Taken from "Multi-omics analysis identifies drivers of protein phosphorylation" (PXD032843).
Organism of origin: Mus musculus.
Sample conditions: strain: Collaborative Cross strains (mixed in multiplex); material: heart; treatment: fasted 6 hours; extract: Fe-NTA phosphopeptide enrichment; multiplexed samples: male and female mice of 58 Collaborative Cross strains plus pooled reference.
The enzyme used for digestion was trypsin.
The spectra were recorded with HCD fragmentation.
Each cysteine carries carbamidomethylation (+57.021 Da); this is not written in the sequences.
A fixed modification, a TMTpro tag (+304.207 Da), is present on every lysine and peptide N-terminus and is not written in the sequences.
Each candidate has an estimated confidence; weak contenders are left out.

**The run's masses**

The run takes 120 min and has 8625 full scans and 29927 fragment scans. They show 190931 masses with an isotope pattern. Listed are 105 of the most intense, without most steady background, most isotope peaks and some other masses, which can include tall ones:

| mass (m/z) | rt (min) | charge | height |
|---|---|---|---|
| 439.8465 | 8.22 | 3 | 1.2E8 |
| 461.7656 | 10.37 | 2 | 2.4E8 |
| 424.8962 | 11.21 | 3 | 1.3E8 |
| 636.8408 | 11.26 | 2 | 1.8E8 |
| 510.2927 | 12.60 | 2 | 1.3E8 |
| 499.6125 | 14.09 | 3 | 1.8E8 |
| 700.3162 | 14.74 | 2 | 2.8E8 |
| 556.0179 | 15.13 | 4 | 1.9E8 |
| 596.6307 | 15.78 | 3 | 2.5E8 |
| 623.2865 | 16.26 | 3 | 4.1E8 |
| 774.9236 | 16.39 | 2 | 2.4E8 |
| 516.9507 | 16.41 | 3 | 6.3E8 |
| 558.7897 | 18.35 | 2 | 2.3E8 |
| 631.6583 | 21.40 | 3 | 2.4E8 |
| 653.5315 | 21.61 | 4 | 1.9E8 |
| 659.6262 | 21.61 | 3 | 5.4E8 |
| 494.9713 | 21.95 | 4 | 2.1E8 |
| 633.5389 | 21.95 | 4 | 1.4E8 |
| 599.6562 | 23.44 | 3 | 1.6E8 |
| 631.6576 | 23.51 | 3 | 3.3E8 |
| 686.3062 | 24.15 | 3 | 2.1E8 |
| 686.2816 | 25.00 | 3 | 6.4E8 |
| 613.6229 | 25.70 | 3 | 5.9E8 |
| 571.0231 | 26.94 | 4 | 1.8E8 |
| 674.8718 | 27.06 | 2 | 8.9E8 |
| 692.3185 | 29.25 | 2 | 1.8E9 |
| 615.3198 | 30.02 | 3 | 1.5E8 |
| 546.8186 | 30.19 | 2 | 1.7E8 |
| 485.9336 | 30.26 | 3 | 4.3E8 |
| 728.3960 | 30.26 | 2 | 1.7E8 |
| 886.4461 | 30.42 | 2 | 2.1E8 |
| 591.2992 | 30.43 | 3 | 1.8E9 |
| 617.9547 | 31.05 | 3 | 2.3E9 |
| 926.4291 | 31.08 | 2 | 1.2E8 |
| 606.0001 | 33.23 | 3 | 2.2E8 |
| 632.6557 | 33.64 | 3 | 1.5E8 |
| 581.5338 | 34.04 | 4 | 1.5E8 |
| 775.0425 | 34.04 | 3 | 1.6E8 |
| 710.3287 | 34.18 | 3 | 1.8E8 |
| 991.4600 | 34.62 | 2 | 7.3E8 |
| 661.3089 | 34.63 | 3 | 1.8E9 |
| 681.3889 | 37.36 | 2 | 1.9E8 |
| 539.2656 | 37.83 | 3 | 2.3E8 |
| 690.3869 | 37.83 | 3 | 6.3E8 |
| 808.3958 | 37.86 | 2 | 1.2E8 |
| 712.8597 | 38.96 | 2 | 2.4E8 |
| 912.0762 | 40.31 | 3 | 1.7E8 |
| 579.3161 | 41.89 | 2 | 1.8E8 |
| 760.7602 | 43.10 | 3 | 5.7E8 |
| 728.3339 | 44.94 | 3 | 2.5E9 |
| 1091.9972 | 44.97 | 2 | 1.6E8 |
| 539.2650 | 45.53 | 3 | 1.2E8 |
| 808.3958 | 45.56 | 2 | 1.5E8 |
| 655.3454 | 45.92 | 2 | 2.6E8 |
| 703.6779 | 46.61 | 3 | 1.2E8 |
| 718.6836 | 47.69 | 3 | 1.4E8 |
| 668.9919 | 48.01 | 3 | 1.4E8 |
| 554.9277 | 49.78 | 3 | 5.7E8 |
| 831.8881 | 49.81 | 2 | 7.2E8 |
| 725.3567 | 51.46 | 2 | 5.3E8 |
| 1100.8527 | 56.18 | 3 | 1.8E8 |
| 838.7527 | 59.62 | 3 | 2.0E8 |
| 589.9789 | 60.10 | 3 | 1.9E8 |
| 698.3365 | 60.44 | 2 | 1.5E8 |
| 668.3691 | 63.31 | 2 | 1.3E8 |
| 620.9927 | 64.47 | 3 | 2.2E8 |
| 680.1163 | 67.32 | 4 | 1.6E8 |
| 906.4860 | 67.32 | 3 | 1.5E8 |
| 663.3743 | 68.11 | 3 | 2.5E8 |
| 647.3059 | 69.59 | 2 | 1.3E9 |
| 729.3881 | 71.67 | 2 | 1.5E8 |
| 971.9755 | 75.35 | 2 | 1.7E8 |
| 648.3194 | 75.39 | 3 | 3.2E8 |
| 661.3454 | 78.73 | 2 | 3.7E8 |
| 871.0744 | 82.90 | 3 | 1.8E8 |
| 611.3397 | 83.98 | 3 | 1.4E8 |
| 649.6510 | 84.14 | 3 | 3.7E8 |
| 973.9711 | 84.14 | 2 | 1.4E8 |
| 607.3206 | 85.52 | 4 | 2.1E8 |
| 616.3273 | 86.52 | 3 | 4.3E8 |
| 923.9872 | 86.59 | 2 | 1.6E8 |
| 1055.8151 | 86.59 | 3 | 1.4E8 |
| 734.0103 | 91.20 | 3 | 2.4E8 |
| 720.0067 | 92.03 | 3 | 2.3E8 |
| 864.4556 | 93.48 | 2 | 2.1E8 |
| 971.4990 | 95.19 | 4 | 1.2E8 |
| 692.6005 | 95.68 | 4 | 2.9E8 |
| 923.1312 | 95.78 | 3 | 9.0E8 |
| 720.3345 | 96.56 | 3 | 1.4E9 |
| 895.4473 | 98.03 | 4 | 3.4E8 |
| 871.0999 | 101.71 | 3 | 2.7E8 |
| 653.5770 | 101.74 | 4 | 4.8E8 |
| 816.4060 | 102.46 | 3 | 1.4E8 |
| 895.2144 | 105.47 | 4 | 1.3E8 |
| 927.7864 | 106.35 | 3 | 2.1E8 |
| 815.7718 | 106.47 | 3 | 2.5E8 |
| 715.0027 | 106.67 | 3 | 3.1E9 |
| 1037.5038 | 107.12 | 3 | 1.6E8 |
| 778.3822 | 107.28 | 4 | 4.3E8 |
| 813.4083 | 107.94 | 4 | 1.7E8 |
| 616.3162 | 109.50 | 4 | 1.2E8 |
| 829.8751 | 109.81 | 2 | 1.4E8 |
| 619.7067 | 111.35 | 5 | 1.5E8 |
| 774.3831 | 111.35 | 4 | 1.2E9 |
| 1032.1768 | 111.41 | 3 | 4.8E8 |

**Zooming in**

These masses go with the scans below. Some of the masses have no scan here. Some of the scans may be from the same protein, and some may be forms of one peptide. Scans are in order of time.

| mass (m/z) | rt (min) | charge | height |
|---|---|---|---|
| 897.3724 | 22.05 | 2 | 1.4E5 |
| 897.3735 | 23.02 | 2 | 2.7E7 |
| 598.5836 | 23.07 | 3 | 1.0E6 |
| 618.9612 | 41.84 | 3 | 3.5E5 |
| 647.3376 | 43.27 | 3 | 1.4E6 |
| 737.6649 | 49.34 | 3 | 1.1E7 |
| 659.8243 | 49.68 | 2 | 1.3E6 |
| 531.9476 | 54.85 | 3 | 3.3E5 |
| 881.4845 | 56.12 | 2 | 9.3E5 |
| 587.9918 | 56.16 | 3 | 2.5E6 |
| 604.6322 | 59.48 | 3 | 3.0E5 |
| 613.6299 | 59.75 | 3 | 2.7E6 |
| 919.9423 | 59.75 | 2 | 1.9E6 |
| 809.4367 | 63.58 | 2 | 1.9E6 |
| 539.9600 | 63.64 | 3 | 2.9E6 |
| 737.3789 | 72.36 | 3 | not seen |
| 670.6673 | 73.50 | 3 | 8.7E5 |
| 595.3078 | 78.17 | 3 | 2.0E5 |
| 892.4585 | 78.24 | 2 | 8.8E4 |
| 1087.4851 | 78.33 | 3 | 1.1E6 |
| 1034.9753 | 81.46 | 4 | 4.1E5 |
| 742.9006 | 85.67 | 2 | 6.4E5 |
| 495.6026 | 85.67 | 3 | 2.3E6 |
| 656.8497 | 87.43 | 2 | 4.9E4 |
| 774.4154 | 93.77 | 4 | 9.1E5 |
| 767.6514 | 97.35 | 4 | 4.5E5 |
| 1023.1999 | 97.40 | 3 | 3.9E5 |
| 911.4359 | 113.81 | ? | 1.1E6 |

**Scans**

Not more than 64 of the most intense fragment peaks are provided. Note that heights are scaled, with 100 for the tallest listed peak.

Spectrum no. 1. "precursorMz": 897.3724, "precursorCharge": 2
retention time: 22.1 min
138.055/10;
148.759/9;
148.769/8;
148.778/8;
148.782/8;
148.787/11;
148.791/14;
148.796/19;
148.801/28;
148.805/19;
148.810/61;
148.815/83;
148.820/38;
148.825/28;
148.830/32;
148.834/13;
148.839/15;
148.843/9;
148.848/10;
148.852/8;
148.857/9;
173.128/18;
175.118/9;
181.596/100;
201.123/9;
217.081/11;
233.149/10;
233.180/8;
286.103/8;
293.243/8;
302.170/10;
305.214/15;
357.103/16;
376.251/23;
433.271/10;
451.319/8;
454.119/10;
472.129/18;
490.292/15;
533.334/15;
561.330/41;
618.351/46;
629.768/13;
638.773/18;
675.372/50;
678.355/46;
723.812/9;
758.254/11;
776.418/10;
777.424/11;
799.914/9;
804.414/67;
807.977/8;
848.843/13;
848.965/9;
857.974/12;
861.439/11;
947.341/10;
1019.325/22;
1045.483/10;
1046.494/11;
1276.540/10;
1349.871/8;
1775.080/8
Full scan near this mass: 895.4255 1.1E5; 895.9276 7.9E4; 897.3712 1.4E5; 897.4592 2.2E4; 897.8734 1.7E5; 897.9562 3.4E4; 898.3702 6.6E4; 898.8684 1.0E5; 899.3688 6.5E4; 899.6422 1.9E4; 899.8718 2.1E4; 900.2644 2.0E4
Interpretation: AGGAGGEGS[+79.9663]DDDTSLT, low; or AGGAGGEGSDDDTS[+79.9663]LT, very low; or AGGAGGEGSDDDT[+79.9663]SLT, very low
These differ only in where the modification sits.
Protein: START domain-containing protein 10 (Stard10, Q9JMD3)
Ions assigned for the leading candidate:
| m/z | ion |
|---|---|
| 804.414 | b(7) |
| 675.372 | b(6) |
| 618.351 | b(5) |
| 561.330 | b(4) |
| 376.251 | b(1) |
| 305.214 | whole tag |
| 490.292 | b(3) |
| 533.334 | a(4) |
| 1046.494 | b(10)-H3PO4 13C |
| 861.439 | b(8) |
| 776.418 | a(7) |
| 302.170 | y(3)-H2O |
| 1045.483 | b(10)-H3PO4 |
| 233.149 | y(2) |
| 433.271 | b(2) |

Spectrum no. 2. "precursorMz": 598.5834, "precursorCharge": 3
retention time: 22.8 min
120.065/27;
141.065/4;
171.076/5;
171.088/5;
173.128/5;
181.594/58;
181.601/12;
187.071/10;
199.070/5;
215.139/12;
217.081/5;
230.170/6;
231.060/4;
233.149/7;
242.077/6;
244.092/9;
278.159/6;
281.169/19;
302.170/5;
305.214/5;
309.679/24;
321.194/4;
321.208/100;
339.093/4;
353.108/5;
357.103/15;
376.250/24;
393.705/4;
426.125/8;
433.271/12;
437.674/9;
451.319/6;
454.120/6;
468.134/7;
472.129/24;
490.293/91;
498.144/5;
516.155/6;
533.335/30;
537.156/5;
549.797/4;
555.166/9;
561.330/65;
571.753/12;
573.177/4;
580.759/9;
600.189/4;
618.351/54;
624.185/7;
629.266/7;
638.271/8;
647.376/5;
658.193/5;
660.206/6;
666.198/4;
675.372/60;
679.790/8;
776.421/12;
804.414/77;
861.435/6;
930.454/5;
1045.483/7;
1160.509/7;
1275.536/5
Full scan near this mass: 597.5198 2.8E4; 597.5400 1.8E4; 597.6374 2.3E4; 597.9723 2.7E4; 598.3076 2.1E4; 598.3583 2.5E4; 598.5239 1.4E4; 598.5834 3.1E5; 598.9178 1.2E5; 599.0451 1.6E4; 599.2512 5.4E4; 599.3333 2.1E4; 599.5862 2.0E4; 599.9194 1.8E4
Interpretation: AGGAGGEGS[+79.9663]DDDTSLT, very high
Protein: START domain-containing protein 10 (Stard10, Q9JMD3)
Ions assigned:
| m/z | ion |
|---|---|
| 490.293 | b(3) |
| 804.414 | b(7) |
| 561.330 | b(4) |
| 675.372 | b(6) |
| 618.351 | b(5) |
| 533.335 | a(4) |
| 120.065 | y(1) |
| 376.250 | b(1) |
| 215.139 | y(2)-H2O |
| 776.421 | a(7) |
| 433.271 | b(2) |
| 187.071 | GE internal |
| 244.092 | GGE internal |
| 1045.483 | b(10)-H3PO4 |
| 1160.509 | b(11)-H3PO4 |
| 233.149 | y(2) |
| 861.435 | b(8) |
| 302.170 | y(3)-H2O |
| 930.454 | b(9)-H3PO4 |
| 217.081 | DT internal |
| 305.214 | whole tag |
| 647.376 | a(6) |
| 1275.536 | b(12)-H3PO4 |
| 199.070 | DT-H2O internal |
| 231.060 | DD internal |

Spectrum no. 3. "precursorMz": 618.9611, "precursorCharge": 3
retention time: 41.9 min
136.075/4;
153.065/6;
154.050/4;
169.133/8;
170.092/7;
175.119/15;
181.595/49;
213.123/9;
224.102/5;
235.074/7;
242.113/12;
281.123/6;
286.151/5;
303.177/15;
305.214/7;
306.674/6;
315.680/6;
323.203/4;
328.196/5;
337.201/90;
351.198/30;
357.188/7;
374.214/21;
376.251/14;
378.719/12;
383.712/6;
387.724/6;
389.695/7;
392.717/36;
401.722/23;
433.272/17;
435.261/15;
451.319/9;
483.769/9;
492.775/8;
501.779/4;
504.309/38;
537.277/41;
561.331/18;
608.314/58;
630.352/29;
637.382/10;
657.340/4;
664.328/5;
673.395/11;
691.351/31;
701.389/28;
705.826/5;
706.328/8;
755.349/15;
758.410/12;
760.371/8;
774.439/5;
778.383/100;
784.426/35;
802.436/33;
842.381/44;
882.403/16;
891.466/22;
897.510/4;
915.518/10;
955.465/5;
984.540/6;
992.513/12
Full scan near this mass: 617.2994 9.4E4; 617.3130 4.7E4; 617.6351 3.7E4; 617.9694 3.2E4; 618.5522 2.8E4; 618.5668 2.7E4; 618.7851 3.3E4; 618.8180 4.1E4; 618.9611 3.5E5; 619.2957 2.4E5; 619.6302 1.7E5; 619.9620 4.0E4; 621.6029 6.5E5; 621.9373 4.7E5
Interpretation: AGAGS[+79.9663]ATLSM[+15.9949]AYAGAR, very high
Protein: Malate dehydrogenase, mitochondrial (Mdh2, P08249)
Ions assigned:
| m/z | ion |
|---|---|
| 778.383 | y(8)-CH4SO |
| 608.314 | y(6) |
| 842.381 | y(8) |
| 537.277 | y(5) |
| 504.309 | b(3) |
| 802.436 | b(7)-H3PO4 |
| 691.351 | y(7)-CH4SO |
| 630.352 | b(5)-H3PO4 |
| 701.389 | b(6)-H3PO4 |
| 891.466 | y(9)-CH4SO |
| 374.214 | y(4) |
| 561.331 | b(4) |
| 433.272 | b(2) |
| 882.403 | b(7)-H2O |
| 755.349 | y(7) |
| 175.119 | y(1) |
| 303.177 | y(3) |
| 376.251 | b(1) |
| 992.513 | y(10)-CH4SO |
| 915.518 | b(8)-H3PO4 |
| 305.214 | whole tag |
| 357.188 | y(4)-NH3 |
| 286.151 | y(3)-NH3 |
| 955.465 | y(9) |
| 136.075 | Imm-Y |

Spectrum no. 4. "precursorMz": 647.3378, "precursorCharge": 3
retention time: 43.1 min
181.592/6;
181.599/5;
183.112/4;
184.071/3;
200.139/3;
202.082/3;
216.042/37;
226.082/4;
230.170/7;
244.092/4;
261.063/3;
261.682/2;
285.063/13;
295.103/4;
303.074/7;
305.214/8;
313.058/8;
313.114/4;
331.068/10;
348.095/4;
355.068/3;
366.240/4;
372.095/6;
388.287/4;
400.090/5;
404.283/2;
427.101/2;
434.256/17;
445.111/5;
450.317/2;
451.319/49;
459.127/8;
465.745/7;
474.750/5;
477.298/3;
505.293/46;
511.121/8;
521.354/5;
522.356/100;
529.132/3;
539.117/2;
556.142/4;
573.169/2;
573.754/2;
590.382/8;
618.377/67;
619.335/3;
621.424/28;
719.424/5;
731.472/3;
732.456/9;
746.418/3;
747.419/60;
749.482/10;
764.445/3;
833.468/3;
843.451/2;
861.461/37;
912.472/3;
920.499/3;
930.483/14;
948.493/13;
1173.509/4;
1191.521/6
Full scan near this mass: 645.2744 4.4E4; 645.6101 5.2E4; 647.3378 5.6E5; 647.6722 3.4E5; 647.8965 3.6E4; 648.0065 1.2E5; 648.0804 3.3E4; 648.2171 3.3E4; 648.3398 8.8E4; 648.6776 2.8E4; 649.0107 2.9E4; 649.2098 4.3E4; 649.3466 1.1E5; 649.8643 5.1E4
Interpretation: EAIENSY[+79.9663]QVAK, very high
Protein: Carnitine O-palmitoyltransferase 1, muscle isoform (Cpt1b, Q924X2)
Ions assigned:
| m/z | ion |
|---|---|
| 522.356 | y(2) |
| 618.377 | b(3) |
| 747.419 | b(4) |
| 451.319 | y(1) |
| 505.293 | b(2) |
| 216.042 | Imm-Y(ph) |
| 861.461 | b(5) |
| 621.424 | y(3) |
| 434.256 | b(1) |
| 930.483 | b(6)-H2O |
| 948.493 | b(6) |
| 749.482 | y(4) |
| 331.068 | SY[+79.9663] internal |
| 732.456 | y(4)-NH3 |
| 313.058 | SY[+79.9663]-H2O internal |
| 459.127 | SY[+79.9663]Q internal |
| 590.382 | a(3) |
| 305.214 | whole tag |
| 303.074 | SY[+79.9663]-CO internal |
| 372.095 | Y[+79.9663]Q internal |
| 1191.521 | b(7) |
| 719.424 | a(4) |
| 445.111 | NSY[+79.9663] internal |
| 1173.509 | b(7)-H2O |
| 244.092 | EN internal |
| 226.082 | EN-H2O internal |
| 833.468 | a(5) |
| 731.472 | y(4)-H2O |
| 477.298 | a(2) |
| 920.499 | a(6) |
| 184.071 | NS-H2O internal |
| 202.082 | NS internal |
| 261.682 | y(2)++ |
| 427.101 | NSY[+79.9663]-H2O internal |
| 573.169 | NSY[+79.9663]Q internal |
| 843.451 | b(5)-H2O |

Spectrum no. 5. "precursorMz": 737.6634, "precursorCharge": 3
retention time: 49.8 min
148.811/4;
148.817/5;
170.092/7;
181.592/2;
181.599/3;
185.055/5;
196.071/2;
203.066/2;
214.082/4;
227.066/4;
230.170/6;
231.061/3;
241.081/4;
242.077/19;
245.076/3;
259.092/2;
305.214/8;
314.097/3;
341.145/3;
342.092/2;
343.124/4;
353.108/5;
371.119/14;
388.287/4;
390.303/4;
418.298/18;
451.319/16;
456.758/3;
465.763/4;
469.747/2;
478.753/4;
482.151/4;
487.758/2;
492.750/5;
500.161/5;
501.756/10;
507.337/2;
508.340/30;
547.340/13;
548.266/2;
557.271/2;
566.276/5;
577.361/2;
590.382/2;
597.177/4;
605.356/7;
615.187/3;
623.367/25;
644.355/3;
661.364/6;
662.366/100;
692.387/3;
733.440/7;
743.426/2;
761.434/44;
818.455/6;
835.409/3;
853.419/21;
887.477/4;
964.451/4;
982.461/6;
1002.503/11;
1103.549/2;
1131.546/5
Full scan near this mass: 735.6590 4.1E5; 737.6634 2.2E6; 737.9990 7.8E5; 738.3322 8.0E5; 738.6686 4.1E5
Interpretation: none found

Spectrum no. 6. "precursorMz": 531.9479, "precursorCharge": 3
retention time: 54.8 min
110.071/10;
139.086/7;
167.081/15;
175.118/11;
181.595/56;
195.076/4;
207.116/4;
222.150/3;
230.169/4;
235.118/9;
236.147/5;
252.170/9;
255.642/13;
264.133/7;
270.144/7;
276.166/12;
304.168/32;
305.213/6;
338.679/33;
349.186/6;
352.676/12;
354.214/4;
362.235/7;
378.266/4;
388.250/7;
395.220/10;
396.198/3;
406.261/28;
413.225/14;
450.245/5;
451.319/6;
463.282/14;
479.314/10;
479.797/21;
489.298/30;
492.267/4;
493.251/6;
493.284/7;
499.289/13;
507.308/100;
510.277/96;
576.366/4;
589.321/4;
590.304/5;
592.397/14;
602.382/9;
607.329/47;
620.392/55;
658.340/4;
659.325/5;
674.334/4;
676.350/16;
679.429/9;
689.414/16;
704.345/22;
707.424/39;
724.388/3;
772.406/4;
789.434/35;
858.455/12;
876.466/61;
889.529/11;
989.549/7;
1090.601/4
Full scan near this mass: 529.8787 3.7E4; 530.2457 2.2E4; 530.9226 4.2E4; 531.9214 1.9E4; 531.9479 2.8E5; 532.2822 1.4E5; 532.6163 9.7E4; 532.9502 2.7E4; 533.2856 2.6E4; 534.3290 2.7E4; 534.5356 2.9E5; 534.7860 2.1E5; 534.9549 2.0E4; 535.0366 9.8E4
Interpretation: TTLSLS[+79.9663]PPHTR, very high
Protein: DNA polymerase lambda (Poll, Q9QXE2)
Ions assigned:
| m/z | ion |
|---|---|
| 507.308 | b(2) |
| 510.277 | y(4) |
| 876.466 | y(8)-H3PO4 |
| 620.392 | b(3) |
| 607.329 | y(5) |
| 707.424 | b(4) |
| 789.434 | y(7)-H3PO4 |
| 338.679 | y(6)-H3PO4++ |
| 304.168 | y(5)++ |
| 489.298 | b(2)-H2O |
| 406.261 | b(1) |
| 676.350 | y(6)-H3PO4 |
| 689.414 | b(4)-H2O |
| 413.225 | y(3) |
| 592.397 | a(3) |
| 255.642 | y(4)++ |
| 499.289 | p-H3PO4+++ |
| 276.166 | y(2) |
| 175.118 | y(1) |
| 889.529 | b(6)-H3PO4 |
| 110.071 | Imm-H |
| 479.314 | a(2) |
| 679.429 | a(4) |
| 602.382 | b(3)-H2O |
| 235.118 | PH internal |
| 989.549 | y(9)-H3PO4 |
| 493.251 | y(4)-NH3 |
| 305.213 | whole tag |
| 590.304 | y(5)-NH3 |
| 1090.601 | y(10)-H3PO4 |
| 492.267 | y(4)-H2O |
| 378.266 | a(1) |
| 207.116 | y(3)++ |
| 589.321 | y(5)-H2O |
| 396.198 | y(3)-NH3 |

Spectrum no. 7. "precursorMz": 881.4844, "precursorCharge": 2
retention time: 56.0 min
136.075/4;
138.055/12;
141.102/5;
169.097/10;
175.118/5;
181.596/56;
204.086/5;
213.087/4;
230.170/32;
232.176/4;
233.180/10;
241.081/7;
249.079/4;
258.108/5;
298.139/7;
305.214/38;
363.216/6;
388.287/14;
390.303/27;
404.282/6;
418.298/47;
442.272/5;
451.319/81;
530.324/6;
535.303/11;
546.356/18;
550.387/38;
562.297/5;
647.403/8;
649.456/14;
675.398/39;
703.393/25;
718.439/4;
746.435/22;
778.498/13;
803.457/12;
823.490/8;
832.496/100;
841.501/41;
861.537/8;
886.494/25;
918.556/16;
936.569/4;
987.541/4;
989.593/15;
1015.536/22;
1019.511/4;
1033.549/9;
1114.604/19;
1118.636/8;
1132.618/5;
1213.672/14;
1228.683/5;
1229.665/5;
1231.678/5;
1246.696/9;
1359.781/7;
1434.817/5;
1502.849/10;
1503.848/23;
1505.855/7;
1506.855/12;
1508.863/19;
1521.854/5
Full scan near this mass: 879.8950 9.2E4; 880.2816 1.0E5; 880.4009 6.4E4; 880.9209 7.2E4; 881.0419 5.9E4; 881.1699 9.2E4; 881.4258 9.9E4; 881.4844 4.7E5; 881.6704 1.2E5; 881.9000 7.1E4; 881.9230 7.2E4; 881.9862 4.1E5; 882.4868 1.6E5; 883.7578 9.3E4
Interpretation: IQEAGT[+79.9663]EVVK, very high
Protein: Malate dehydrogenase, mitochondrial (Mdh2, P08249)
Ions assigned:
| m/z | ion |
|---|---|
| 832.496 | p-H3PO4++ |
| 451.319 | y(1) |
| 418.298 | b(1) |
| 675.398 | b(3) |
| 305.214 | whole tag |
| 550.387 | y(2) |
| 390.303 | a(1) |
| 886.494 | b(6)-H3PO4 |
| 746.435 | b(4) |
| 1015.536 | b(7)-H3PO4 |
| 1114.604 | b(8)-H3PO4 |
| 546.356 | b(2) |
| 918.556 | y(6)-H3PO4 |
| 989.593 | y(7)-H3PO4 |
| 649.456 | y(3) |
| 1213.672 | b(9)-H3PO4 |
| 778.498 | y(4) |
| 803.457 | b(5) |
| 1246.696 | y(9)-H3PO4 |
| 861.537 | y(5)-H3PO4 |
| 647.403 | a(3) |
| 1118.636 | y(8)-H3PO4 |
| 258.108 | QE internal |
| 718.439 | a(4) |

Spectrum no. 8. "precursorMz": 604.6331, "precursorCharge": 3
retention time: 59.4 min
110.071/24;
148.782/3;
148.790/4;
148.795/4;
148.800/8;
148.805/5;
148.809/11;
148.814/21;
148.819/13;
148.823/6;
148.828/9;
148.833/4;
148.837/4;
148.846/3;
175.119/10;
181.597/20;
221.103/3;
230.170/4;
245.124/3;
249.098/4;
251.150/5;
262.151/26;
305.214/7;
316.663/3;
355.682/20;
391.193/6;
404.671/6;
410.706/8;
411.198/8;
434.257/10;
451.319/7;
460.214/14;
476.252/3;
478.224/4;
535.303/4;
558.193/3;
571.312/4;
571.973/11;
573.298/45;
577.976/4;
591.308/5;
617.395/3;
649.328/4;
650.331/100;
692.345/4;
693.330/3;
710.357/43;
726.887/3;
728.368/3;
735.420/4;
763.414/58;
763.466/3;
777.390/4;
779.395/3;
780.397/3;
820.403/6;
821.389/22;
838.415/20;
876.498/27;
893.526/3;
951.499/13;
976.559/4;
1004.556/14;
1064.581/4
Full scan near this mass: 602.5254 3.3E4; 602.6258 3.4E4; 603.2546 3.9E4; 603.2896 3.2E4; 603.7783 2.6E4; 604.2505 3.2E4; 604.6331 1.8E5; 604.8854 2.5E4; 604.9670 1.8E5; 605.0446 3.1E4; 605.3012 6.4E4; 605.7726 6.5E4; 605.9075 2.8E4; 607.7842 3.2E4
Interpretation: ETDLLQHLS[+79.9663]ESR, very high
Protein: Carnitine O-palmitoyltransferase 1, muscle isoform (Cpt1b, Q924X2)
Ions assigned:
| m/z | ion |
|---|---|
| 650.331 | b(3) |
| 763.414 | b(4) |
| 573.298 | y(5)-H3PO4 |
| 710.357 | y(6)-H3PO4 |
| 876.498 | b(5) |
| 262.151 | y(2) |
| 110.071 | Imm-H |
| 355.682 | y(6)-H3PO4++ |
| 838.415 | y(7)-H3PO4 |
| 460.214 | y(4)-H3PO4 |
| 1004.556 | b(6) |
| 951.499 | y(8)-H3PO4 |
| 571.973 | p-H3PO4+++ |
| 175.119 | y(1) |
| 434.257 | b(1) |
| 305.214 | whole tag |
| 404.671 | y(6)++ |
| 391.193 | y(3) |
| 251.150 | HL internal |
| 571.312 | b(7)++ |
| 535.303 | b(2) |
| 1064.581 | y(9)-H3PO4 |
| 976.559 | a(6) |
| 735.420 | a(4) |
| 558.193 | y(4) |
| 245.124 | y(2)-NH3 |
| 726.887 | b(10)-H3PO4++ |
| 476.252 | y(8)-H3PO4++ |

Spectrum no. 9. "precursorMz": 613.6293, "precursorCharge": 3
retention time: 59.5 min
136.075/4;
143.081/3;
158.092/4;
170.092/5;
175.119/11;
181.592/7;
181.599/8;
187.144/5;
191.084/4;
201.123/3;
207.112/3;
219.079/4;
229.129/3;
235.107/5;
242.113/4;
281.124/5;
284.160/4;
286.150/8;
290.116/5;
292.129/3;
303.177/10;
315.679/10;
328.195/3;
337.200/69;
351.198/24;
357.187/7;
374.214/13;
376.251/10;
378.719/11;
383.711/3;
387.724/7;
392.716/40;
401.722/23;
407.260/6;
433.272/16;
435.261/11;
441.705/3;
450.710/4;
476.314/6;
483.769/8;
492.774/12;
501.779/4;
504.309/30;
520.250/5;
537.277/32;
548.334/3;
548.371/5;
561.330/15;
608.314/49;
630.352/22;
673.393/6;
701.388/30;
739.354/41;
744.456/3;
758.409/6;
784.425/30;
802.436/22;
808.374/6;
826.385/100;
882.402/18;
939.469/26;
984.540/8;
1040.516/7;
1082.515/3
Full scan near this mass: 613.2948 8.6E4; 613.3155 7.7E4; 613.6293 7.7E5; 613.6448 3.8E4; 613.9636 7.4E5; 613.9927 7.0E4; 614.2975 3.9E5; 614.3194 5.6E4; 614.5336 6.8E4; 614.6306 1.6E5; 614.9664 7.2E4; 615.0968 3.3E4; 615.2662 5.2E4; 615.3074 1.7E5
Against scan 3, this peptide measures about 16.00 Da lighter. Recurring here: scan 3's b(2), b(3), b(4), y(1), y(3), y(4), y(5) and y(6). Moved by the same mass: that scan's y(7) to 739.354, y(8) to 826.385, y(9) to 939.469.
Interpretation: AGAGS[+79.9663]ATLSMAYAGAR, very high
Protein: Malate dehydrogenase, mitochondrial (Mdh2, P08249)
Ions assigned:
| m/z | ion |
|---|---|
| 826.385 | y(8) |
| 608.314 | y(6) |
| 739.354 | y(7) |
| 537.277 | y(5) |
| 504.309 | b(3) |
| 701.388 | b(6)-H3PO4 |
| 939.469 | y(9) |
| 802.436 | b(7)-H3PO4 |
| 630.352 | b(5)-H3PO4 |
| 882.402 | b(7)-H2O |
| 433.272 | b(2) |
| 561.330 | b(4) |
| 374.214 | y(4) |
| 175.119 | y(1) |
| 376.251 | b(1) |
| 303.177 | y(3) |
| 286.150 | y(3)-NH3 |
| 357.187 | y(4)-NH3 |
| 1040.516 | y(10) |
| 808.374 | y(8)-H2O |
| 476.314 | a(3) |
| 290.116 | SMA internal |
| 520.250 | y(5)-NH3 |
| 235.107 | AY internal |
| 136.075 | Imm-Y |
| 158.092 | y(1)-NH3 |
| 219.079 | SM internal |
| 191.084 | SM-CO internal |
| 229.129 | y(2)-NH3 |
| 201.123 | LS internal |
| 207.112 | AY-CO internal |
| 292.129 | YAG internal |
| 1082.515 | b(9)-H2O |

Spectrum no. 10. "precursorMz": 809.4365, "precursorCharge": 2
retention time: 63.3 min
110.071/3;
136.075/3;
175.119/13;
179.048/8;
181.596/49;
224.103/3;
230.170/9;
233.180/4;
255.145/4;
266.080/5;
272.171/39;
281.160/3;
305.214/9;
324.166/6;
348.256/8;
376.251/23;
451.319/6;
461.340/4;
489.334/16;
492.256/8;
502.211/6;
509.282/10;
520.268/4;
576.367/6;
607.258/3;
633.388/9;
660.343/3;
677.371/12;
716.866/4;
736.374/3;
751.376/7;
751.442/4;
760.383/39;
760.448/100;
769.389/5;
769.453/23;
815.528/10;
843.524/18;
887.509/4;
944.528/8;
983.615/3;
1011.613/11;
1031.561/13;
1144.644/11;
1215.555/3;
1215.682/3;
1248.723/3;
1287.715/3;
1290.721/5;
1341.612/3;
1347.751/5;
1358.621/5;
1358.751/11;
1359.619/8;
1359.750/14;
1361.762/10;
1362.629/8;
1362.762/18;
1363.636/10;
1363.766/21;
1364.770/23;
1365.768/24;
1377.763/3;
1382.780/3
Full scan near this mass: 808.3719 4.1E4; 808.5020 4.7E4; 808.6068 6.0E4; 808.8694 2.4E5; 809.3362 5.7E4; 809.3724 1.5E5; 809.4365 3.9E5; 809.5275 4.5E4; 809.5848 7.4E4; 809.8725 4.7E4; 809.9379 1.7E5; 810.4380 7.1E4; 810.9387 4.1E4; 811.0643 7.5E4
Interpretation: AISGPLPAPAS[+79.9663]PR, very high
Protein: WAS/WASL-interacting protein family member 3 (Wipf3, P0C7L0)
Ions assigned:
| m/z | ion |
|---|---|
| 760.448 | p-H3PO4++ |
| 272.171 | y(2) |
| 376.251 | b(1) |
| 843.524 | b(6) |
| 489.334 | b(2) |
| 1031.561 | y(11)-H3PO4 |
| 175.119 | y(1) |
| 677.371 | y(7)-H3PO4 |
| 1144.644 | y(12)-H3PO4 |
| 1011.613 | b(8) |
| 815.528 | a(6) |
| 509.282 | y(5)-H3PO4 |
| 633.388 | b(4) |
| 305.214 | whole tag |
| 348.256 | a(1) |
| 944.528 | y(10)-H3PO4 |
| 576.367 | b(3) |
| 887.509 | y(9)-H3PO4 |
| 461.340 | a(2) |
| 255.145 | y(2)-NH3 |
| 1248.723 | b(11)-H3PO4 |
| 607.258 | y(5) |
| 983.615 | a(8) |

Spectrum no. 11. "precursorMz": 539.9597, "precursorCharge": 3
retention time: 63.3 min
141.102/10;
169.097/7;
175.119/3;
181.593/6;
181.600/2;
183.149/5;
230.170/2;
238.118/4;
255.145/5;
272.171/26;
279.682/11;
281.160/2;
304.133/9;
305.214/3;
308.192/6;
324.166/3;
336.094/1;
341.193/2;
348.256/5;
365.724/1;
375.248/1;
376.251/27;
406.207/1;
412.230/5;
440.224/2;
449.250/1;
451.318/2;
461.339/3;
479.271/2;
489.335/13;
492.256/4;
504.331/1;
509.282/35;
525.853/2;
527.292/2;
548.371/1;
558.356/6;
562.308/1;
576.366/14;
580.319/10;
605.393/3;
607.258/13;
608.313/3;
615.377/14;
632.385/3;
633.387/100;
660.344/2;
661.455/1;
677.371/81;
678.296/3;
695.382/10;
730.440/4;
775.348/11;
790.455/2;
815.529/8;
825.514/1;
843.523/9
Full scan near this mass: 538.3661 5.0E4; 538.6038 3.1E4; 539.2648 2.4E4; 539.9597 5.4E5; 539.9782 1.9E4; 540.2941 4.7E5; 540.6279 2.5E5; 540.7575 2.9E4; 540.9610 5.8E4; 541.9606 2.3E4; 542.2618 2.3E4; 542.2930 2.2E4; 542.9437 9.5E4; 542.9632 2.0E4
Same neutral mass as scan 10, at another charge and at about the same time. Shared peaks include that scan's b(1), b(2), b(3), b(4), b(6), y(1), y(2) and y(5).
Interpretation: AISGPLPAPAS[+79.9663]PR, very high
Protein: WAS/WASL-interacting protein family member 3 (Wipf3, P0C7L0)
Ions assigned:
| m/z | ion |
|---|---|
| 633.387 | b(4) |
| 677.371 | y(7)-H3PO4 |
| 509.282 | y(5)-H3PO4 |
| 376.251 | b(1) |
| 272.171 | y(2) |
| 615.377 | b(4)-H2O |
| 576.366 | b(3) |
| 607.258 | y(5) |
| 489.335 | b(2) |
| 775.348 | y(7) |
| 141.102 | PA-CO internal |
| 580.319 | y(6)-H3PO4 |
| 843.523 | b(6) |
| 304.133 | y(5)++ |
| 815.529 | a(6) |
| 169.097 | PA internal |
| 558.356 | b(3)-H2O |
| 255.145 | y(2)-NH3 |
| 412.230 | y(4)-H3PO4 |
| 348.256 | a(1) |
| 730.440 | b(5) |
| 305.214 | whole tag |
| 461.339 | a(2) |
| 175.119 | y(1) |
| 678.296 | y(6) |
| 605.393 | a(4) |
| 790.455 | y(8)-H3PO4 |
| 341.193 | y(3)-H3PO4 |
| 825.514 | b(6)-H2O |
| 548.371 | a(3) |
| 336.094 | PAS[+79.9663] internal |

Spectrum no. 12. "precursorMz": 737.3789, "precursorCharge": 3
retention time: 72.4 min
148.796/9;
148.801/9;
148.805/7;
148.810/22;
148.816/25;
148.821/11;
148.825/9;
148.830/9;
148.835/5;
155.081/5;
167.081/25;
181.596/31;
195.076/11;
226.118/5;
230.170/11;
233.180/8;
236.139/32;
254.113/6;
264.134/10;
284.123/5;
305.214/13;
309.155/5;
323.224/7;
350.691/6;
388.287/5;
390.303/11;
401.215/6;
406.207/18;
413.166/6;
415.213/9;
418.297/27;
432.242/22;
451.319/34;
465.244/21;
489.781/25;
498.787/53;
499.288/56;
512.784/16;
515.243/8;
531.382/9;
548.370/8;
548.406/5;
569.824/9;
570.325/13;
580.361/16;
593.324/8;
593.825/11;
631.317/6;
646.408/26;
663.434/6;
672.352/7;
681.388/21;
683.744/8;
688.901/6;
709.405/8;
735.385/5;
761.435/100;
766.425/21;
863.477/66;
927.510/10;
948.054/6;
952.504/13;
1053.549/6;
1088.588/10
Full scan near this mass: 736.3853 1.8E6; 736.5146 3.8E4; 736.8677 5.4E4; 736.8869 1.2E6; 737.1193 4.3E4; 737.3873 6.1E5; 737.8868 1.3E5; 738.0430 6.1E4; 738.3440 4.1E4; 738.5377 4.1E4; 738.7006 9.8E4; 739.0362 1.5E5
Interpretation: ILDDPS[+79.9663]PPQPGEEK, very high
Protein: Carnitine O-palmitoyltransferase 1, muscle isoform (Cpt1b, Q924X2)
Ions assigned:
| m/z | ion |
|---|---|
| 761.435 | b(4) |
| 863.477 | y(5) |
| 451.319 | y(1) |
| 418.297 | b(1) |
| 646.408 | b(3) |
| 432.242 | y(5)++ |
| 766.425 | y(4) |
| 580.361 | y(2) |
| 305.214 | whole tag |
| 593.825 | y(8)++ 13C |
| 390.303 | a(1) |
| 927.510 | b(6)-H3PO4 |
| 1088.588 | y(7) |
| 531.382 | b(2) |
| 593.324 | y(8)++ |
| 709.405 | y(3) |
| 413.166 | PGEE internal |
| 284.123 | PGE internal |

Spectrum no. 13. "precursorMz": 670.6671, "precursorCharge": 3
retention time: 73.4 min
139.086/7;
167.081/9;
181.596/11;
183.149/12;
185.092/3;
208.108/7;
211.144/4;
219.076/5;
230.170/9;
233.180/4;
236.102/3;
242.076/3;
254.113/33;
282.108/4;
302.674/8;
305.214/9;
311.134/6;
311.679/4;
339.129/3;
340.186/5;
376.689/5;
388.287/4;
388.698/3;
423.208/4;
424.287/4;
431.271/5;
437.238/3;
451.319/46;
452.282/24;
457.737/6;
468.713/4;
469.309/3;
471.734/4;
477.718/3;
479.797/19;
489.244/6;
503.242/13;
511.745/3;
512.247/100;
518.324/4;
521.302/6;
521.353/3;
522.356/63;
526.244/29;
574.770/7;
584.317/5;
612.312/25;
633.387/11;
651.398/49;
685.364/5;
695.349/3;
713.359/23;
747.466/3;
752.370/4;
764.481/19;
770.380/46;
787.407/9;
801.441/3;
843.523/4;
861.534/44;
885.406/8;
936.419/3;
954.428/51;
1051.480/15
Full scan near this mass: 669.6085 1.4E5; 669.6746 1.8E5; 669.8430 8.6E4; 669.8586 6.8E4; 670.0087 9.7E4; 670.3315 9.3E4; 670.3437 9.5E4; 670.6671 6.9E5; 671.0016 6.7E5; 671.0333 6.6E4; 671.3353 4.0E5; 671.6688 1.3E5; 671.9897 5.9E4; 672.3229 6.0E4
Interpretation: FCTGDS[+79.9663]PPLEAK, very high
Protein: Ankyrin repeat domain-containing protein SOWAHC (Sowahc, Q8C0J6)
Ions assigned:
| m/z | ion |
|---|---|
| 522.356 | y(2) |
| 954.428 | b(6)-H3PO4 |
| 651.398 | y(3) |
| 451.319 | y(1) |
| 770.380 | b(4) |
| 861.534 | y(5) |
| 612.312 | b(2) |
| 452.282 | b(1) |
| 713.359 | b(3) |
| 764.481 | y(4) |
| 479.797 | y(6)++ |
| 1051.480 | b(7)-H3PO4 |
| 183.149 | PL-CO internal |
| 633.387 | y(3)-H2O |
| 305.214 | whole tag |
| 885.406 | b(5) |
| 431.271 | y(5)++ |
| 584.317 | a(2) |
| 340.186 | PLE internal |
| 685.364 | a(3) |
| 211.144 | PL internal |
| 843.523 | y(5)-H2O |
| 752.370 | b(4)-H2O |
| 424.287 | a(1) |
| 437.238 | PPLE internal |
| 695.349 | b(3)-H2O |

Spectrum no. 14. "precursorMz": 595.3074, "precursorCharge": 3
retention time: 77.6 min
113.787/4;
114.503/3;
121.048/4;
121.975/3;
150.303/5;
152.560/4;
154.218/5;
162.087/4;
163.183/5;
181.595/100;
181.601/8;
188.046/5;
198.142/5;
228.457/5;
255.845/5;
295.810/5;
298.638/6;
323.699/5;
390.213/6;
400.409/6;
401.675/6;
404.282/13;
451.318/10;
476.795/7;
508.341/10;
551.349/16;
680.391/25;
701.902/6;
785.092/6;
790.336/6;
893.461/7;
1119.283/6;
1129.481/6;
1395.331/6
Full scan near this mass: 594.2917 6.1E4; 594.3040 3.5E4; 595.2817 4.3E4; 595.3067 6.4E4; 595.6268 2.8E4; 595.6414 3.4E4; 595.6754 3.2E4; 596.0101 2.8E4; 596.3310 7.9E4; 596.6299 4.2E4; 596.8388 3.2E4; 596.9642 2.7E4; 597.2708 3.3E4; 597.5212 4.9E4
Interpretation: VFELNSDS[+79.9663]GK, low; or VFELNS[+79.9663]DSGK, low
These differ only in where the modification sits.
Protein: BSD domain-containing protein 1 (Bsdc1, Q80Y55)
Ions assigned for the leading candidate:
| m/z | ion |
|---|---|
| 680.391 | b(3) |
| 551.349 | b(2) |
| 404.282 | b(1) |
| 508.341 | y(2) |
| 451.318 | y(1) |
| 893.461 | y(6)-H3PO4 |
| 390.213 | y(5)-H3PO4++ |

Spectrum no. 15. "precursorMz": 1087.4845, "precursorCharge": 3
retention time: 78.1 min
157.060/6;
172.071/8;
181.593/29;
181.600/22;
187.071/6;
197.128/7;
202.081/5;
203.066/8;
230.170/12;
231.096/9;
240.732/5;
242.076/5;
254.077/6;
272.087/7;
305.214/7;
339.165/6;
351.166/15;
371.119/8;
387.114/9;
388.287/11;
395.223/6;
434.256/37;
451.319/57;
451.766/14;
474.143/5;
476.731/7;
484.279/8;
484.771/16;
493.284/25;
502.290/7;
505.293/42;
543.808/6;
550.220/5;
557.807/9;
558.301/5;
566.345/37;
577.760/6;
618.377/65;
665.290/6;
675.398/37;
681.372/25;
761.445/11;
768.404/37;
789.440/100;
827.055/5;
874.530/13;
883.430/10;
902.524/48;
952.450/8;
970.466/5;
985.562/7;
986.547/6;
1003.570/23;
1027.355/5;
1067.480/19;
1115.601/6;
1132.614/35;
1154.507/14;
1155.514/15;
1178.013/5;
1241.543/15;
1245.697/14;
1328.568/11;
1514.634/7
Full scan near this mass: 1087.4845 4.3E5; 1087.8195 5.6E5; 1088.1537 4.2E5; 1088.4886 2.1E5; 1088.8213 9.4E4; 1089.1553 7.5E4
Interpretation: EALGNLTELNSSDGESSSDS[+79.9663]DSDDK, moderate; or EALGNLTELNSSDGESSS[+79.9663]DSDSDDK, very low
These differ only in where the modification sits.
Protein: Small ribosomal subunit protein mS39 (Ptcd3, Q14C51)
Ions assigned for the leading candidate:
| m/z | ion |
|---|---|
| 789.440 | b(5) |
| 618.377 | b(3) |
| 451.319 | y(1) |
| 902.524 | b(6) |
| 505.293 | b(2) |
| 434.256 | b(1) |
| 768.404 | y(4) |
| 675.398 | b(4) |
| 566.345 | y(2) |
| 1132.614 | b(8) |
| 681.372 | y(3) |
| 1003.570 | b(7) |
| 1067.480 | y(7)-H3PO4 |
| 1241.543 | y(9)-H3PO4 |
| 1155.514 | y(8)-H3PO4 13C |
| 1245.697 | b(9) |
| 1154.507 | y(8)-H3PO4 |
| 874.530 | a(6) |
| 761.445 | a(5) |
| 1328.568 | y(10)-H3PO4 |
| 883.430 | y(5) |
| 231.096 | TE internal |
| 172.071 | GN internal |
| 952.450 | y(6)-H3PO4 |
| 203.066 | SD internal |
| 985.562 | b(7)-H2O |
| 305.214 | whole tag |
| 1514.634 | y(12)-H3PO4 |
| 476.731 | y(6)-H3PO4++ |
| 577.760 | y(8)-H3PO4++ |
| 187.071 | GE internal |
| 986.547 | b(7)-NH3 |
| 202.081 | NS internal |

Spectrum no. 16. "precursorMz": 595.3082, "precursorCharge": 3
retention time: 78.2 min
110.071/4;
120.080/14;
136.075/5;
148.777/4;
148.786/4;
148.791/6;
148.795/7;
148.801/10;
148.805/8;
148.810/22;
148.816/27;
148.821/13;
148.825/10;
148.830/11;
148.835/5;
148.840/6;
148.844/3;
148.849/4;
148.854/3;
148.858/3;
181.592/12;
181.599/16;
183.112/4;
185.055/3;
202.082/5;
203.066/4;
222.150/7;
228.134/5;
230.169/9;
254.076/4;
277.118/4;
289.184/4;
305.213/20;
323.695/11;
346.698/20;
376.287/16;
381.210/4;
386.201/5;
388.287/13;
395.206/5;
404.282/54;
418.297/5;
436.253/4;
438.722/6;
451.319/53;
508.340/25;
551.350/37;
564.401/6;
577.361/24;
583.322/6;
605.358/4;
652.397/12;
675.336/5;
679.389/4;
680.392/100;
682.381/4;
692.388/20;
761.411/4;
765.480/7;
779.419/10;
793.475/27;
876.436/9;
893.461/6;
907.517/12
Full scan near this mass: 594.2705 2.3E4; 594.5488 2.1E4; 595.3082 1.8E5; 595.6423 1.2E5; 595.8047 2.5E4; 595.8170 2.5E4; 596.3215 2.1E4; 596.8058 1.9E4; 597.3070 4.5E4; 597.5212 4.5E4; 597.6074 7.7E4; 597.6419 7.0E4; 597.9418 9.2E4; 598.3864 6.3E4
Interpretation: VFELNSDS[+79.9663]GK, very high
Protein: BSD domain-containing protein 1 (Bsdc1, Q80Y55)
Ions assigned:
| m/z | ion |
|---|---|
| 680.392 | b(3) |
| 404.282 | b(1) |
| 451.319 | y(1) |
| 551.350 | b(2) |
| 793.475 | b(4) |
| 508.340 | y(2) |
| 577.361 | y(3)-H3PO4 |
| 692.388 | y(4)-H3PO4 |
| 346.698 | y(4)-H3PO4++ |
| 305.213 | whole tag |
| 376.287 | a(1) |
| 120.080 | Imm-F |
| 652.397 | a(3) |
| 907.517 | b(5) |
| 779.419 | y(5)-H3PO4 |
| 765.480 | a(4) |
| 893.461 | y(6)-H3PO4 |
| 675.336 | y(3) |
| 228.134 | LN internal |
| 202.082 | NS internal |
| 203.066 | SD internal |
| 289.184 | y(3)-H3PO4++ |
| 277.118 | FE internal |
| 185.055 | SD-H2O internal |

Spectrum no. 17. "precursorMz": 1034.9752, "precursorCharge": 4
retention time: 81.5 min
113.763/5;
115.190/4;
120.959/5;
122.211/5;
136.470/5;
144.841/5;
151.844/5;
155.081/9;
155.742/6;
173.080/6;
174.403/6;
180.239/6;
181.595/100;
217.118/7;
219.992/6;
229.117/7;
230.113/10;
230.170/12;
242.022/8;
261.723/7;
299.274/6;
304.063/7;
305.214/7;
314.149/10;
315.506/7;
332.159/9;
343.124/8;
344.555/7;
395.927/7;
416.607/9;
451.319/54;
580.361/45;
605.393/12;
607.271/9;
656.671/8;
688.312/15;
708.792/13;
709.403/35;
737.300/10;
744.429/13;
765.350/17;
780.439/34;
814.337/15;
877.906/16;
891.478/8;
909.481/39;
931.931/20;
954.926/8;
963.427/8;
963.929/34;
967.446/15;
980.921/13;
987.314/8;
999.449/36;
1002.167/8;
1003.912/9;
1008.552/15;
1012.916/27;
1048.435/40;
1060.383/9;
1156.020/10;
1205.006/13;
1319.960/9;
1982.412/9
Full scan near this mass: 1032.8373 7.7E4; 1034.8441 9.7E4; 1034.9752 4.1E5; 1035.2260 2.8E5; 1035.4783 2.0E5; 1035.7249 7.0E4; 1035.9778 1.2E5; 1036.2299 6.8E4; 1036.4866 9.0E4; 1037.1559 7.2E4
Interpretation: RGPEGEGS[+79.9663]M[+15.9949]DGPGPQGDAPSFLSDSATQVEAEEK, high
Protein: Ubiquitin carboxyl-terminal hydrolase 19 (Usp19, Q3UJD6)
Ions assigned:
| m/z | ion |
|---|---|
| 451.319 | y(1) |
| 580.361 | y(2) |
| 1048.435 | b(18)++ |
| 909.481 | y(5) |
| 999.449 | b(18)-H3PO4++ |
| 709.403 | y(3) |
| 963.929 | b(17)-H3PO4++ |
| 780.439 | y(4) |
| 1012.916 | b(17)++ |
| 765.350 | b(13)-H3PO4++ |
| 877.906 | b(15)-H3PO4++ |
| 1008.552 | y(6) |
| 688.312 | b(11)-H3PO4++ |
| 814.337 | b(13)++ |
| 708.792 | b(10)++ |
| 1205.006 | b(21)-H2O++ |
| 744.429 | b(4) |
| 230.113 | TQ internal |
| 314.149 | PSF-H2O internal |
| 737.300 | b(11)++ |
| 1003.912 | b(17)-H2O++ |
| 155.081 | GP internal |
| 332.159 | PSF internal |
| 891.478 | y(5)-H2O |
| 229.117 | VE internal |
| 305.214 | whole tag |

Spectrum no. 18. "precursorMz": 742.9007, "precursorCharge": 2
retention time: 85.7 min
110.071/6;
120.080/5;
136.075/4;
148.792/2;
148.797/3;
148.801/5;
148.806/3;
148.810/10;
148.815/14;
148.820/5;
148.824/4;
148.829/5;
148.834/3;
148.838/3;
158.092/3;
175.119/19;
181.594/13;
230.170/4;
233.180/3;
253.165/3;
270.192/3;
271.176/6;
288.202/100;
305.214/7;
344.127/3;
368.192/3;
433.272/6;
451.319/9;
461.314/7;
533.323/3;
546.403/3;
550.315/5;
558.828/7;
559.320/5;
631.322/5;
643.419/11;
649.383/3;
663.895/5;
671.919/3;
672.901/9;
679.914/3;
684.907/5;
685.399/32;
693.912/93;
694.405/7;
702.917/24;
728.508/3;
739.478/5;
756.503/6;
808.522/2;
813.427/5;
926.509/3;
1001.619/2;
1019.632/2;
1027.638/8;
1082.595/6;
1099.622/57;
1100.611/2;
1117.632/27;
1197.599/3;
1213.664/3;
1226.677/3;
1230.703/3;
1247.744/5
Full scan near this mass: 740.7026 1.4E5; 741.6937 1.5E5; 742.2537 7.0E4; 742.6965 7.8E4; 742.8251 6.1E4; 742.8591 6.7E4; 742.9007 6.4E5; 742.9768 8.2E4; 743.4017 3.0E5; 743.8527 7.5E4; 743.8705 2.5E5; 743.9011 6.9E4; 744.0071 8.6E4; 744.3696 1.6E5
Interpretation: RLS[+79.9663]LPMDIR, very high
Protein: Cyclin-dependent kinase 18 (Cdk18, Q04899)
Ions assigned:
| m/z | ion |
|---|---|
| 288.202 | y(2) |
| 693.912 | p-H3PO4++ |
| 1099.622 | b(7)-H3PO4 |
| 175.119 | y(1) |
| 643.419 | b(3)-H3PO4 |
| 305.214 | whole tag |
| 461.314 | b(1) |
| 756.503 | b(4)-H3PO4 |
| 271.176 | y(2)-NH3 |
| 550.315 | b(7)-H3PO4++ |
| 631.322 | y(5) |
| 813.427 | y(7)-H3PO4 |
| 926.509 | y(8)-H3PO4 |
| 546.403 | a(2) |
| 270.192 | y(2)-H2O |
| 1197.599 | b(7) |
| 158.092 | y(1)-NH3 |
| 344.127 | PMD internal |

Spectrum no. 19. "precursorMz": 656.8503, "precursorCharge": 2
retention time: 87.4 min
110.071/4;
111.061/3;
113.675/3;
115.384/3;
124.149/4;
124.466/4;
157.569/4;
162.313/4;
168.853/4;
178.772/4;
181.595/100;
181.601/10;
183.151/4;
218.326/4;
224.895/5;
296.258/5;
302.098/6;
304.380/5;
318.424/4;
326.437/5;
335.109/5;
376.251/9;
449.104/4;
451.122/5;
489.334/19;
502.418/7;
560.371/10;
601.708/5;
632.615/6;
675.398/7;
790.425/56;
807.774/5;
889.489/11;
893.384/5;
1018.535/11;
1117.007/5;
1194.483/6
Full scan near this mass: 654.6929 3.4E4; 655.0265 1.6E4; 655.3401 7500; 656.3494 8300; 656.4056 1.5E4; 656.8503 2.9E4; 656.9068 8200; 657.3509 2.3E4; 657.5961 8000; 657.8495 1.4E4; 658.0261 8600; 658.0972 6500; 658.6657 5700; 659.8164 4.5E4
Interpretation: ALADDVELY, very high
Protein: Carnitine O-palmitoyltransferase 1, muscle isoform (Cpt1b, Q924X2)
Ions assigned:
| m/z | ion |
|---|---|
| 790.425 | b(5) |
| 489.334 | b(2) |
| 889.489 | b(6) |
| 1018.535 | b(7) |
| 560.371 | b(3) |
| 376.251 | b(1) |
| 675.398 | b(4) |
| 302.098 | ADD internal |

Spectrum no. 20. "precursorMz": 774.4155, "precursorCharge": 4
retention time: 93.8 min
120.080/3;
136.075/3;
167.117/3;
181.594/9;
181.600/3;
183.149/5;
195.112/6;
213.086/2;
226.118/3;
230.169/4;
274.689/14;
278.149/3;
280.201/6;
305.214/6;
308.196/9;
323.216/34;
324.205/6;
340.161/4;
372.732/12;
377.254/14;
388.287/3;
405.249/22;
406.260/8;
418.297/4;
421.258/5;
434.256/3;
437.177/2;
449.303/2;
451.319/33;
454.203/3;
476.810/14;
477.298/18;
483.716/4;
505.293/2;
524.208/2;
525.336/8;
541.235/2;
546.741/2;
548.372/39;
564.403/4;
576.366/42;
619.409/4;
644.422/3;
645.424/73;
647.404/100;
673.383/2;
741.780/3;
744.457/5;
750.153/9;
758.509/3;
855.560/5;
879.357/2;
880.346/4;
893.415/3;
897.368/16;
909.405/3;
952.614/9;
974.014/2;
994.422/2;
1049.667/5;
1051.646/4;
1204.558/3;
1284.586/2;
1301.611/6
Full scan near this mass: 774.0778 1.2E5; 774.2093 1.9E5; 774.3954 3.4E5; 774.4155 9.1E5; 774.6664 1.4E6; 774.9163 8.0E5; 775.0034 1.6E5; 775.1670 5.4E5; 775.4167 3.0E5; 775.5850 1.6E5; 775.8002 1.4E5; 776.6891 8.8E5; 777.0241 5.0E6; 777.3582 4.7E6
Interpretation: TAVAPPPLPGANNSGSET[+79.9663]PPPLPPK, low; or TAVAPPPLPGANNS[+79.9663]GSETPPPLPPK, very low; or TAVAPPPLPGANNSGS[+79.9663]ETPPPLPPK, very low
These differ only in where the modification sits.
Protein: WAS/WASL-interacting protein family member 3 (Wipf3, P0C7L0)
Ions assigned for the leading candidate:
| m/z | ion |
|---|---|
| 647.404 | b(4) |
| 645.424 | y(3) |
| 576.366 | b(3) |
| 548.372 | y(2) |
| 323.216 | y(3)++ |
| 451.319 | y(1) |
| 405.249 | PPPL internal |
| 477.298 | b(2) |
| 476.810 | y(6)++ |
| 274.689 | y(2)++ |
| 952.614 | y(6) |
| 308.196 | PPL internal |
| 525.336 | y(7)++ |
| 406.260 | b(1) |
| 305.214 | whole tag |
| 195.112 | PP internal |
| 855.560 | y(5) |
| 1049.667 | y(7) |
| 744.457 | b(5) |
| 340.161 | PGAN internal |
| 1051.646 | b(8) |
| 619.409 | a(4) |
| 758.509 | y(4) |
| 167.117 | PP-CO internal |
| 454.203 | PGANN internal |
| 226.118 | PGA internal |
| 449.303 | a(2) |
| 541.235 | PGANNS internal |

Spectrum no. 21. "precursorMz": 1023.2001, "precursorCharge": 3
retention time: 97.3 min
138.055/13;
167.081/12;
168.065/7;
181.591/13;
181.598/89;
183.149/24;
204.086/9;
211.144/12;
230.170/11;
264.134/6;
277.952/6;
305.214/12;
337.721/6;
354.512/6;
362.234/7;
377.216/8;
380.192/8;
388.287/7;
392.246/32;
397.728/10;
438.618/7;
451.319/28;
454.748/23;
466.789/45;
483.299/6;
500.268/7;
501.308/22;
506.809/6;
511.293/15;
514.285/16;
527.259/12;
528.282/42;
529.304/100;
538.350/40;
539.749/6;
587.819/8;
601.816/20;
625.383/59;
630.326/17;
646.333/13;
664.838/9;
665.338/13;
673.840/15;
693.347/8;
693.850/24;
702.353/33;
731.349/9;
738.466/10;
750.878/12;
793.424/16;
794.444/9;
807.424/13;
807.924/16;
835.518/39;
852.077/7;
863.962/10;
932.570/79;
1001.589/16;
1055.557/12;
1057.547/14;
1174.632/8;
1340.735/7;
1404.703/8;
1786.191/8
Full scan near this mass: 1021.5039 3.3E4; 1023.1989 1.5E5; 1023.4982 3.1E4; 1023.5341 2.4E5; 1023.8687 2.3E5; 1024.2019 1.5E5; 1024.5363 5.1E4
Interpretation: SHPPANFFGSGPILQNS[+79.9663]PPLSSK, very high
Protein: Transforming acidic coiled-coil-containing protein 1 (Tacc1, Q6Y685)
Ions assigned:
| m/z | ion |
|---|---|
| 529.304 | b(2) |
| 932.570 | y(6) |
| 625.383 | y(3) |
| 466.789 | y(6)++ |
| 528.282 | b(7)++ |
| 538.350 | y(2) |
| 835.518 | y(5) |
| 702.353 | b(11)++ |
| 392.246 | b(1) |
| 451.319 | y(1) |
| 183.149 | PI-CO internal |
| 454.748 | b(6)++ |
| 501.308 | a(2) |
| 601.816 | b(8)++ |
| 630.326 | b(9)++ |
| 1001.589 | y(7)-H3PO4 |
| 807.924 | b(13)++ 13C |
| 673.840 | b(10)++ |
| 511.293 | b(2)-H2O |
| 807.424 | b(13)++ |
| 665.338 | b(10)-H2O++ 13C |
| 527.259 | PPANF internal |
| 1055.557 | b(7) |
| 211.144 | PI internal |
| 305.214 | whole tag |
| 750.878 | b(12)++ |
| 397.728 | b(5)++ |
| 863.962 | b(14)++ |
| 738.466 | y(4) |
| 794.444 | b(5) |
| 664.838 | b(10)-H2O++ |
| 693.347 | b(11)-H2O++ |
| 380.192 | PPAN internal |

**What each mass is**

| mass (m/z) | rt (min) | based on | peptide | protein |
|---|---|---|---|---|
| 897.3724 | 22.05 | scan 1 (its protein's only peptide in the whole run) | AGGAGGEGS[+79.9663]DDDTSLT (site uncertain) | Stard10 (rests on one peptide) |
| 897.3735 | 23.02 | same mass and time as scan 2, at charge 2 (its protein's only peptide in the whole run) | AGGAGGEGS[+79.9663]DDDTSLT | Stard10 (rests on one peptide) |
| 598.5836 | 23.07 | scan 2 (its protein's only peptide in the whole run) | AGGAGGEGS[+79.9663]DDDTSLT | Stard10 (rests on one peptide) |
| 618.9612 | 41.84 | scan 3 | AGAGS[+79.9663]ATLSM[+15.9949]AYAGAR | Mdh2 |
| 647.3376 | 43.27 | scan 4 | EAIENSY[+79.9663]QVAK | Cpt1b |
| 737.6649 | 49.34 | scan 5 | no label | - |
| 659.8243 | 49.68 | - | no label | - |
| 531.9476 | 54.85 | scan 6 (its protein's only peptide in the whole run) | TTLSLS[+79.9663]PPHTR | Poll (rests on one peptide) |
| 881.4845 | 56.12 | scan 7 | IQEAGT[+79.9663]EVVK | Mdh2 |
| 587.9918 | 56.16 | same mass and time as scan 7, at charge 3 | IQEAGT[+79.9663]EVVK | Mdh2 |
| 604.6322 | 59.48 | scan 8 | ETDLLQHLS[+79.9663]ESR | Cpt1b |
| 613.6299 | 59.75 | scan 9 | AGAGS[+79.9663]ATLSMAYAGAR | Mdh2 |
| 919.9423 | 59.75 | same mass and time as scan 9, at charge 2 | AGAGS[+79.9663]ATLSMAYAGAR | Mdh2 |
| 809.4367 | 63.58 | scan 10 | AISGPLPAPAS[+79.9663]PR | Wipf3 |
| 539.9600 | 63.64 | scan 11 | AISGPLPAPAS[+79.9663]PR | Wipf3 |
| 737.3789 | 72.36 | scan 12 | ILDDPS[+79.9663]PPQPGEEK | Cpt1b |
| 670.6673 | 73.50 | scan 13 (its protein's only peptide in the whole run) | FCTGDS[+79.9663]PPLEAK | Sowahc (rests on one peptide) |
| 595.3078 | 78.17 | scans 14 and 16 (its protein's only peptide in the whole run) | VFELNSDS[+79.9663]GK | Bsdc1 (rests on one peptide) |
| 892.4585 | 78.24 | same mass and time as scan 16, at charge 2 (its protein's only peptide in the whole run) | VFELNSDS[+79.9663]GK | Bsdc1 (rests on one peptide) |
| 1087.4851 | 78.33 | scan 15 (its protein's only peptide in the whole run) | EALGNLTELNSSDGESSSDS[+79.9663]DSDDK (site uncertain) | Ptcd3 (rests on one peptide) |
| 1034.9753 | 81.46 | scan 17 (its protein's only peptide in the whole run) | RGPEGEGS[+79.9663]M[+15.9949]DGPGPQGDAPSFLSDSATQVEAEEK | Usp19 (rests on one peptide) |
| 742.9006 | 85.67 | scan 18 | RLS[+79.9663]LPMDIR | Cdk18 |
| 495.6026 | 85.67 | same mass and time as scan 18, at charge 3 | RLS[+79.9663]LPMDIR | Cdk18 |
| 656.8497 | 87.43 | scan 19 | ALADDVELY | Cpt1b |
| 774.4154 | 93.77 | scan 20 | TAVAPPPLPGANNSGSET[+79.9663]PPPLPPK (site uncertain) | Wipf3 |
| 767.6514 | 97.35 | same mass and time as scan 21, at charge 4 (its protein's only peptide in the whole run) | SHPPANFFGSGPILQNS[+79.9663]PPLSSK | Tacc1 (rests on one peptide) |
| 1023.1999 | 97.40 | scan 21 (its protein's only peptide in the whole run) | SHPPANFFGSGPILQNS[+79.9663]PPLSSK | Tacc1 (rests on one peptide) |
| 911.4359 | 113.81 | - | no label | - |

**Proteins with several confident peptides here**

- Scans 3, 7 and 9: 2 peptides of Malate dehydrogenase, mitochondrial (Mdh2, P08249). These scans cover residues 230-239 and 242-257 of its 338 residues.
- Scans 4, 8, 12 and 19: 4 peptides of Carnitine O-palmitoyltransferase 1, muscle isoform (Cpt1b, Q924X2). These scans cover residues 322-333, 367-380 and 528-547 of its 772 residues.
- Scans 10, 11 and 20: 2 peptides of WAS/WASL-interacting protein family member 3 (Wipf3, P0C7L0). These scans cover residues 151-163 and 321-345 of its 485 residues.